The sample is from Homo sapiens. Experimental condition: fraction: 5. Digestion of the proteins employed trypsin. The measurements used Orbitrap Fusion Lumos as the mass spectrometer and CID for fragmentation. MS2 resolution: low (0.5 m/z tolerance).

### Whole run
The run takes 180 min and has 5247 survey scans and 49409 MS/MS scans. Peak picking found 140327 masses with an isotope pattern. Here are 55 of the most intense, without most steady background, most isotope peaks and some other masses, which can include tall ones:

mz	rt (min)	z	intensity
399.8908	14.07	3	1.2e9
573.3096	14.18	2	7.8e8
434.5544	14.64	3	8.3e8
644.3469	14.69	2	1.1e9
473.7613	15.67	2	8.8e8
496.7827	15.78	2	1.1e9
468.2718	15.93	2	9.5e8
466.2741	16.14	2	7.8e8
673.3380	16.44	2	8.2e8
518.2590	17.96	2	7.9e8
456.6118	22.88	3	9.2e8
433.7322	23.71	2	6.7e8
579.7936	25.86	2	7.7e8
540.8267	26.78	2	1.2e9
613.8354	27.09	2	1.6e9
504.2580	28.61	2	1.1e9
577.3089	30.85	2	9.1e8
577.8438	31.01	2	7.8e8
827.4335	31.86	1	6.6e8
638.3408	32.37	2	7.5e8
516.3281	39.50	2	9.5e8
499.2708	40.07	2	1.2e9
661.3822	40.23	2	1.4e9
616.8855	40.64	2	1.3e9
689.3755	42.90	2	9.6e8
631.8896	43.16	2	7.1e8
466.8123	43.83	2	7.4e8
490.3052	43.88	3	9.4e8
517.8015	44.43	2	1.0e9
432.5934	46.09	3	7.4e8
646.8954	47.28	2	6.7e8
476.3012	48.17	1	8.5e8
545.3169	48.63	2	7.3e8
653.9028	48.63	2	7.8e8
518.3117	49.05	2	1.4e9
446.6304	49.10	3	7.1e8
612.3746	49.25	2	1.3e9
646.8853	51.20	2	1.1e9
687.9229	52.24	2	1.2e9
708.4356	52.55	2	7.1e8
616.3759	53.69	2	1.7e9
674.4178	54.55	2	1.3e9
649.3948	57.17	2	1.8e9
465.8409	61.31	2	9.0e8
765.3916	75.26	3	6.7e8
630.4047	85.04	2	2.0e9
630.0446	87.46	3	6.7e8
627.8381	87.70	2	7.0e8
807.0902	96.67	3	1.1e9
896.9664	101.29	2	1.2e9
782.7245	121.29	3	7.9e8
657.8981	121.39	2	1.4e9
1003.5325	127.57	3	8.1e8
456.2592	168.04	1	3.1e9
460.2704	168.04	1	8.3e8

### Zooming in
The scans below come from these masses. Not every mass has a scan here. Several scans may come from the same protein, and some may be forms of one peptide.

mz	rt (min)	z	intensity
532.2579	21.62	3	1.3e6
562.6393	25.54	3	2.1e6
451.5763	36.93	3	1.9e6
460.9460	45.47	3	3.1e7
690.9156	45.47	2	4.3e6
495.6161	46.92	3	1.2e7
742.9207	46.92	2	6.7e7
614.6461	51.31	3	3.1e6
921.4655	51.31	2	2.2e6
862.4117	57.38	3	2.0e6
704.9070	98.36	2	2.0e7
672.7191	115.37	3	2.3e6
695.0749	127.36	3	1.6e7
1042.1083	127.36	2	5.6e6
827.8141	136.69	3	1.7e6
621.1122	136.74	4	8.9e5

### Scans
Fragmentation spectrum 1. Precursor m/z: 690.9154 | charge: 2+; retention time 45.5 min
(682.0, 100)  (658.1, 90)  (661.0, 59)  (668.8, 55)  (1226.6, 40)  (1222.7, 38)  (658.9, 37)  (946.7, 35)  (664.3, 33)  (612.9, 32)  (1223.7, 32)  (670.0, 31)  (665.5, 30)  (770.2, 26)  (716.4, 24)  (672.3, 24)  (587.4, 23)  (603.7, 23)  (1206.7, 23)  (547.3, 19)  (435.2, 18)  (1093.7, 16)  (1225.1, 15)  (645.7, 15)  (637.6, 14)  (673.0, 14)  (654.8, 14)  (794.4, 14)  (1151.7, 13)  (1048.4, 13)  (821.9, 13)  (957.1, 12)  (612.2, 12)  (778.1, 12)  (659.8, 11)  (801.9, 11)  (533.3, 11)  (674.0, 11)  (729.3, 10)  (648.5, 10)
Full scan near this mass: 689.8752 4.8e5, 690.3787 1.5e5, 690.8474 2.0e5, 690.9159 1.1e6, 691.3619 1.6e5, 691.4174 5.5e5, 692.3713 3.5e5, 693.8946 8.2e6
Best candidate: [TMT6plex]-K[TMT6plex]ETEFLR [90%]
Interpreted peaks: 682.0 is precursor-H2O^2+ | 716.4 is b2 | 587.4 is b1 | 1206.7 is b6 | 547.3 is b5^2+ or y4-NH3 | 435.2 is y3 | 1093.7 is b5 | 794.4 is y6

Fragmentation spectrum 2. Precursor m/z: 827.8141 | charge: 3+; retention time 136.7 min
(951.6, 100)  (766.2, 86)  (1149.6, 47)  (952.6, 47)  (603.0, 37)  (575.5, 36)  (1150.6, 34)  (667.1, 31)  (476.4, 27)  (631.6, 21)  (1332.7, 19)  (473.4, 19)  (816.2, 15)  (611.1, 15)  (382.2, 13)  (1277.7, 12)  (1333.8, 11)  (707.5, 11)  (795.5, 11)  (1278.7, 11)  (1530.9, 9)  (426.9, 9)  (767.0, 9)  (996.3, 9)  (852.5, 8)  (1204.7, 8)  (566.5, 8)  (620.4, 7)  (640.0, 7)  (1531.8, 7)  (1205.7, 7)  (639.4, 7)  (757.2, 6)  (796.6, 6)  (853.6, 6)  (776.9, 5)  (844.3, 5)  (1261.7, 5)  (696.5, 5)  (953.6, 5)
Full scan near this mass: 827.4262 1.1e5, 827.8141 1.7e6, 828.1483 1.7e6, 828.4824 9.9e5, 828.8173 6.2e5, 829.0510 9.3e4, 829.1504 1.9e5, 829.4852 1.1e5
Best candidate: [TMT6plex]-AGAGPLVGVPGVGAPTPFSFPK[TMT6plex] [99%]
Interpreted peaks: 951.6 is b9 or y6 | 766.2 is y13^2+ or b16^2+ | 1149.6 is y8 | 603.0 is b12^2+ | 575.5 is y8^2+ | 1150.6 is y8 isotope | 667.1 is b14^2+ | 476.4 is y6^2+ or b9^2+ | 631.6 is b13^2+ | 1332.7 is b14 | 473.4 is y2 | 611.1 is y9^2+ | 1277.7 is y10 | 1333.8 is b14 isotope | 707.5 is y4 | 795.5 is b7 | 1278.7 is y10 isotope | 1530.9 is y13 or b16 | 426.9 is b8^2+ | 996.3 is b20-H2O^2+ | 852.5 is b8 | 1204.7 is b12 | 620.4 is y3 | 1205.7 is b12 isotope | 639.4 is y10^2+ | 796.6 is b7 isotope | 853.6 is b8 isotope | 844.3 is y15^2+ | 1261.7 is b13 | 696.5 is b6

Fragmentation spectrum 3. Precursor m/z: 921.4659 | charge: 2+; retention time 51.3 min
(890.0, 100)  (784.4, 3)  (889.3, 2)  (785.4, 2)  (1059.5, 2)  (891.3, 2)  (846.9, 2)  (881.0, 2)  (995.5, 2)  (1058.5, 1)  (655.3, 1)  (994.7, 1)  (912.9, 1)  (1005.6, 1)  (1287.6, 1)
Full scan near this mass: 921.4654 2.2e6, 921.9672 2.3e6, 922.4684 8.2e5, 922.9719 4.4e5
Best candidate: [TMT6plex]-AGPAEEGPSGPM[Oxidation]EVLR [60%]
Interpreted peaks: 784.4 is b6

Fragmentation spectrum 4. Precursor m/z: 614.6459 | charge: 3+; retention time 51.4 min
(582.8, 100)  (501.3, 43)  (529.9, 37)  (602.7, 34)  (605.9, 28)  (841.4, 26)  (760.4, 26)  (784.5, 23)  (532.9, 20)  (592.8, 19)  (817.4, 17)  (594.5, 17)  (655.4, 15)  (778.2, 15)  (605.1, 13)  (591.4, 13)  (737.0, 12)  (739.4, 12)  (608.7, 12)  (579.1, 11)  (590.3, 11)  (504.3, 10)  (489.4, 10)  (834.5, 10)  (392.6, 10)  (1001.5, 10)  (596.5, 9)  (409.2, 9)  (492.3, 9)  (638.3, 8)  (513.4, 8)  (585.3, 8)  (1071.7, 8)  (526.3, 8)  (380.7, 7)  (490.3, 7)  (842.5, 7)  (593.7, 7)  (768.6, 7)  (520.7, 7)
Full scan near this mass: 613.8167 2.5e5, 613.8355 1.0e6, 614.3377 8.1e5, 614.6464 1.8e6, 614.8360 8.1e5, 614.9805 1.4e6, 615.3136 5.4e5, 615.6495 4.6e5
Best candidate: [TMT6plex]-AGPAEEGPSGPM[Oxidation]EVLR [90%]
Interpreted peaks: 501.3 is y9^2+ | 529.9 is y10^2+ | 841.4 is b7 | 760.4 is y6 | 784.5 is b6 | 532.9 is b10-H2O^2+ | 817.4 is y7 | 594.5 is y11^2+ | 655.4 is b5 | 778.2 is b14^2+ | 608.7 is precursor-H2O^3+ | 590.3 is b11^2+ | 504.3 is b9-H2O^2+ | 834.5 is b15^2+ | 1001.5 is y9 | 409.2 is y7^2+ | 492.3 is y9-H2O^2+ | 513.4 is b9^2+ | 585.3 is y11-H2O^2+ | 526.3 is b4 | 380.7 is y6^2+ | 842.5 is b7 isotope | 520.7 is y10-H2O^2+

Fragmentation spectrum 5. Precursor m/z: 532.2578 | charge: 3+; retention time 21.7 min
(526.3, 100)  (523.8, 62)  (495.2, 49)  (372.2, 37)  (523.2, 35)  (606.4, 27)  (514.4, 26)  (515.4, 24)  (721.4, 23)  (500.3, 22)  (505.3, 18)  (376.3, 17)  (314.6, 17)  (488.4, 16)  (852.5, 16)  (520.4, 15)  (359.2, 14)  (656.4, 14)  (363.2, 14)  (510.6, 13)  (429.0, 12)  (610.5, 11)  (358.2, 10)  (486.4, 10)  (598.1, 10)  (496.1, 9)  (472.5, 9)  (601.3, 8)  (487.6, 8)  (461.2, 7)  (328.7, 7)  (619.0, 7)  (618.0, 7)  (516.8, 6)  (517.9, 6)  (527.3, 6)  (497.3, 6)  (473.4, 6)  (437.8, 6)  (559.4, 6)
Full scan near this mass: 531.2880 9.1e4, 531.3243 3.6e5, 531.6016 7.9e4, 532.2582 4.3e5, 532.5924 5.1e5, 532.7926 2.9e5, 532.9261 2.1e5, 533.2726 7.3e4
Best candidate: [TMT6plex]-EC[Carbamidomethyl]HSMDTEK[TMT6plex] [99%]
Interpreted peaks: 526.3 is precursor-H2O^3+ | 495.2 is b6^2+ | 372.2 is b4^2+ | 606.4 is y3 | 721.4 is y4 | 505.3 is y2 | 376.3 is y1 | 852.5 is y5 | 359.2 is b1 | 656.4 is b3 | 363.2 is b4-H2O^2+ | 486.4 is b6-H2O^2+ | 601.3 is b8-H2O^2+ | 461.2 is y6-H2O^2+ | 328.7 is b3^2+ | 619.0 is y8^2+ | 437.8 is b5^2+

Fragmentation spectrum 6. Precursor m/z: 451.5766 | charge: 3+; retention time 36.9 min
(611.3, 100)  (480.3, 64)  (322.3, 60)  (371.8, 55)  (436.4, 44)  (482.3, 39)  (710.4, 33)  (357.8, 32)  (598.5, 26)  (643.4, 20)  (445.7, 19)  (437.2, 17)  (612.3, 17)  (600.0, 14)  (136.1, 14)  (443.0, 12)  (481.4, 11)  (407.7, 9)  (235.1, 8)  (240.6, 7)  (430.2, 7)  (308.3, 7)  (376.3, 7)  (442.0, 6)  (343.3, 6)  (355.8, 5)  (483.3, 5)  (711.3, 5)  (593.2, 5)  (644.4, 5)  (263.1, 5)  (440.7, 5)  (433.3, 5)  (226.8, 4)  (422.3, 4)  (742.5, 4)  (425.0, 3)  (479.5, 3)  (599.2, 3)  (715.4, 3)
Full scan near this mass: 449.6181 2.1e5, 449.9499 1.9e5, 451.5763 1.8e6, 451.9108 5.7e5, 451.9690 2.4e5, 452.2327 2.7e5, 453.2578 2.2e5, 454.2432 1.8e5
Best candidate: [TMT6plex]-LHYVEGSYR [99%]
Interpreted peaks: 611.3 is y5 | 480.3 is b2 | 322.3 is b3^2+ | 371.8 is b4^2+ | 436.4 is b5^2+ | 482.3 is y4 | 710.4 is y6 | 643.4 is b3 | 445.7 is precursor-H2O^3+ | 612.3 is y5 isotope | 136.1 is immonium Y | 481.4 is b2 isotope | 343.3 is b1 | 355.8 is y6^2+ | 483.3 is y4 isotope | 711.3 is y6 isotope | 593.2 is y5-H2O | 644.4 is b3 isotope | 742.5 is b4

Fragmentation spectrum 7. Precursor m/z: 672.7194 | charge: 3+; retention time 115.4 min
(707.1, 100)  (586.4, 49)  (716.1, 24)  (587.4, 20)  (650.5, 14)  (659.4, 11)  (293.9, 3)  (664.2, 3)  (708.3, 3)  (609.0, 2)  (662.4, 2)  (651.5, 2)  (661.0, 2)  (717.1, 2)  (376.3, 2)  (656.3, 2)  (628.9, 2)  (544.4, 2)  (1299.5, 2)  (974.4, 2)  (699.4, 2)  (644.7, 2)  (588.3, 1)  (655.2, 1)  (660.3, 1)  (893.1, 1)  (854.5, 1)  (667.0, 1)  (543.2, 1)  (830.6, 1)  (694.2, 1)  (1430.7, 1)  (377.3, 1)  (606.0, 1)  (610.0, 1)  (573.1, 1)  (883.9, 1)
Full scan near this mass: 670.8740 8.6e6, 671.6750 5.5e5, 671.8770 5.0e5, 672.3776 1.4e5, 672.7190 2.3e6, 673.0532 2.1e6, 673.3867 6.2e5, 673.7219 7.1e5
Best candidate: [TMT6plex]-IDC[Carbamidomethyl]DIQLETIPLK[TMT6plex] [90%]
Interpreted peaks: 707.1 is b10-H2O^2+ | 586.4 is y3 | 716.1 is b10^2+ | 587.4 is y3 isotope | 650.5 is b9-H2O^2+ | 659.4 is b9^2+ | 293.9 is y3^2+ | 609.0 is b8^2+ | 974.4 is b6

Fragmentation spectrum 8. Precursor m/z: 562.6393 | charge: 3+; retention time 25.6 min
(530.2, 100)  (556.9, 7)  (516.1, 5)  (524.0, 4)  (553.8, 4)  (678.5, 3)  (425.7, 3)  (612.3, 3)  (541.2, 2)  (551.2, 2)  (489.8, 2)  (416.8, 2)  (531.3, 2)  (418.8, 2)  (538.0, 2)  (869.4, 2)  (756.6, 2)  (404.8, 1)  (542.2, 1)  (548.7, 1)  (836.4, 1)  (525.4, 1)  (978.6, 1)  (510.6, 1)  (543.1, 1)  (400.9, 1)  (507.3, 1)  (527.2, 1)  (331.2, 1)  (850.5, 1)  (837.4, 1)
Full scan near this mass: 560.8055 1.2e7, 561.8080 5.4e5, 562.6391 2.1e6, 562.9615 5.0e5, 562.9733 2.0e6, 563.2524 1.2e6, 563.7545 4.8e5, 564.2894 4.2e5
Best candidate: [TMT6plex]-RSS[Phospho]PVPPVPERR [45%]; [TMT6plex]-RS[Phospho]SPVPPVPERR [10%]
The fragments leave the site open.
Interpreted peaks, taking the likeliest candidate: 530.2 is precursor-H3PO4^3+ | 524.0 is y9^2+ | 678.5 is b10^2+ | 425.7 is y7^2+ | 612.3 is a3

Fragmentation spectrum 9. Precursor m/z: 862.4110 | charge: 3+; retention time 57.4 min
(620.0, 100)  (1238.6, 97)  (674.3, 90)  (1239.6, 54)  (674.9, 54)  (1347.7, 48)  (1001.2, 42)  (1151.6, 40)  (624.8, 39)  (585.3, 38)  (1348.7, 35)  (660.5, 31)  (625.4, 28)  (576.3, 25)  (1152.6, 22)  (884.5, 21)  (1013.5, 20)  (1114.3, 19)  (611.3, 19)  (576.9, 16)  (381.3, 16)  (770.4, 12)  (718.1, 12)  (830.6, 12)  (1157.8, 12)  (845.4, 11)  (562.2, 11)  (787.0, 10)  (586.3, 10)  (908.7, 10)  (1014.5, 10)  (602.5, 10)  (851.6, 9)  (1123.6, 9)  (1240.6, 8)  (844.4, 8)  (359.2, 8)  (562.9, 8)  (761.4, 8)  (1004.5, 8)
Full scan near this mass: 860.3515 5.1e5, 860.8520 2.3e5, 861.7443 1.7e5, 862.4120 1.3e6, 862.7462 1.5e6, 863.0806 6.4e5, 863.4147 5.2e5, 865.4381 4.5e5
Best candidate: [TMT6plex]-RMEDEGGFPVPQENGQPESPR [99%]
Interpreted peaks: 620.0 is y11^2+ | 1238.6 is y11 | 674.3 is b10^2+ | 1239.6 is y11 isotope | 1347.7 is b10 | 1001.2 is b16^2+ | 1151.6 is b8 | 624.8 is b9^2+ | 585.3 is y5 | 1348.7 is b10 isotope | 576.3 is b8^2+ | 1152.6 is b8 isotope | 884.5 is y8 | 1013.5 is y9 | 1114.3 is b18^2+ | 381.3 is b4^2+ | 770.4 is y7 | 718.1 is y13^2+ | 1157.8 is b19^2+ | 562.2 is y10-H2O^2+ | 787.0 is b12^2+ | 586.3 is y5 isotope | 908.7 is b14^2+ | 1014.5 is y9 isotope | 851.6 is b13^2+ | 1123.6 is a8 or y10-H2O | 359.2 is y3 | 761.4 is b4 | 1004.5 is b7

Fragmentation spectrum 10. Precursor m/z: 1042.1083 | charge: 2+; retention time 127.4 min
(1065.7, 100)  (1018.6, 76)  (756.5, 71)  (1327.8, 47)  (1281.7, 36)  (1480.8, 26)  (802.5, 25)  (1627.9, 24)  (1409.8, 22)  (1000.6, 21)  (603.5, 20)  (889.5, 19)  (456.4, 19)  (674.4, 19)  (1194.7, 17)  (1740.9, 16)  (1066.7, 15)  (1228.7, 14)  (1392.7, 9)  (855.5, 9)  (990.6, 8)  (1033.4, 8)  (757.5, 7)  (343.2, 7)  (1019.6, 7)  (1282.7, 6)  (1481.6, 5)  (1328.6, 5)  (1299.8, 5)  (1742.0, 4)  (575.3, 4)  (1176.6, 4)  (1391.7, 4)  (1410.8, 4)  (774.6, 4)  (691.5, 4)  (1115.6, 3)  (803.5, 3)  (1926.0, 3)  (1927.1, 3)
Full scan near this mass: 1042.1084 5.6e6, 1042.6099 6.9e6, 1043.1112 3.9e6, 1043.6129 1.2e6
Best candidate: [TMT6plex]-ILFAQSEPLVPSAAALAR [99%]
Interpreted peaks: 1065.7 is y11 | 1018.6 is b7 | 756.5 is y8 | 1327.8 is b10 | 1281.7 is y13 | 1480.8 is y15 | 802.5 is b5 | 1627.9 is y16 | 1409.8 is y14 | 1000.6 is b7-H2O | 603.5 is b3 | 889.5 is b6 | 456.4 is b2 | 674.4 is b4 | 1194.7 is y12 | 1740.9 is y17 | 1066.7 is y11 isotope | 1228.7 is b9 | 1392.7 is y14-NH3 | 855.5 is y9 | 990.6 is a7 | 757.5 is y8 isotope | 343.2 is b1 | 1019.6 is b7 isotope | 1282.7 is y13 isotope | 1481.6 is y15 isotope | 1328.6 is b10 isotope | 1299.8 is a10 | 1742.0 is y17 isotope | 575.3 is a3 | 1176.6 is y12-H2O | 1391.7 is y14-H2O | 1410.8 is y14 isotope | 774.6 is a5 | 1115.6 is b8 | 803.5 is b5 isotope

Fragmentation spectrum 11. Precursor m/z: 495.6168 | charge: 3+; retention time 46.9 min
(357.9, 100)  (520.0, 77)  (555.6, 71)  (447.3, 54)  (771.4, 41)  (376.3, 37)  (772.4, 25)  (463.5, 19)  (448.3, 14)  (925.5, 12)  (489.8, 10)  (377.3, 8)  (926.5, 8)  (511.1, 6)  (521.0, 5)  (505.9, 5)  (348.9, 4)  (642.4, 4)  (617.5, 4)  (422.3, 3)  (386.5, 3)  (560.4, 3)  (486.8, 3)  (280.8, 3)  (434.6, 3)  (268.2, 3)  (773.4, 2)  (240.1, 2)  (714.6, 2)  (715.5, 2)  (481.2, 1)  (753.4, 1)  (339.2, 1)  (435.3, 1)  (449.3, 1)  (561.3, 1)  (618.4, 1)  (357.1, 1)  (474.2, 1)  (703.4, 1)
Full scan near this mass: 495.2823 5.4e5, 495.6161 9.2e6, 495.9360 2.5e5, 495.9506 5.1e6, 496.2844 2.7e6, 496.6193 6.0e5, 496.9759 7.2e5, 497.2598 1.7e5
Best candidate: [TMT6plex]-EGPEEPGLAK[TMT6plex] [99%]
Interpreted peaks: 357.9 is y5^2+ | 520.0 is b8^2+ | 555.6 is b9^2+ | 447.3 is y2 | 771.4 is b5 | 376.3 is y1 | 772.4 is b5 isotope | 463.5 is b7^2+ | 448.3 is y2 isotope | 925.5 is b7 | 489.8 is precursor-H2O^3+ | 926.5 is b7 isotope | 642.4 is b4 | 617.5 is y4 | 422.3 is y6^2+ | 386.5 is b5^2+ | 560.4 is y3 | 486.8 is y7^2+ | 280.8 is y3^2+ | 714.6 is y5 | 561.3 is y3 isotope | 618.4 is y4 isotope

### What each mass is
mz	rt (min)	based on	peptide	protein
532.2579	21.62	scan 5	[TMT6plex]-EC[Carbamidomethyl]HSMDTEK[TMT6plex]	VPS13D
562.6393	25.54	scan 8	[TMT6plex]-RSS[Phospho]PVPPVPERR (only a guess)	FAM83H, if the peptide is right
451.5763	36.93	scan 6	[TMT6plex]-LHYVEGSYR	TTC7A
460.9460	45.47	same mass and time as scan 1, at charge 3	[TMT6plex]-K[TMT6plex]ETEFLR	STK38L (or a close relative)
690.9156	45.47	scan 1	[TMT6plex]-K[TMT6plex]ETEFLR	STK38L (or a close relative)
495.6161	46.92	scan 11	[TMT6plex]-EGPEEPGLAK[TMT6plex]	FAM83H
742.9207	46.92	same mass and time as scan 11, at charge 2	[TMT6plex]-EGPEEPGLAK[TMT6plex]	FAM83H
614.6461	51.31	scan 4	[TMT6plex]-AGPAEEGPSGPM[Oxidation]EVLR	FAM83H
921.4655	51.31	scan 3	[TMT6plex]-AGPAEEGPSGPM[Oxidation]EVLR (uncertain)	FAM83H, if the peptide is right
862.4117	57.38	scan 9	[TMT6plex]-RMEDEGGFPVPQENGQPESPR	FAM83H
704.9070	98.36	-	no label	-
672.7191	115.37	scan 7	[TMT6plex]-IDC[Carbamidomethyl]DIQLETIPLK[TMT6plex]	VPS13D
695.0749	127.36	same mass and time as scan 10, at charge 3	[TMT6plex]-ILFAQSEPLVPSAAALAR	FAM83H
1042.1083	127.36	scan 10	[TMT6plex]-ILFAQSEPLVPSAAALAR	FAM83H
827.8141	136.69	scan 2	[TMT6plex]-AGAGPLVGVPGVGAPTPFSFPK[TMT6plex]	FAM83H
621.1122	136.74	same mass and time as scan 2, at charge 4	[TMT6plex]-AGAGPLVGVPGVGAPTPFSFPK[TMT6plex]	FAM83H

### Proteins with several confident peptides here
- Scans 2, 4, 9, 10 and 11: 5 peptides of Protein FAM83H (FAM83H, Q6ZRV2). These scans cover residues 276-293, 303-324, 655-664, 948-963 and 980-1000 of its 1179 residues. Scans 3 and 8 may belong here too.
- Scans 5 and 7: 2 peptides of Intermembrane lipid transfer protein VPS13D (VPS13D, Q5THJ4). These scans cover residues 265-277 and 3131-3139 of its 4388 residues.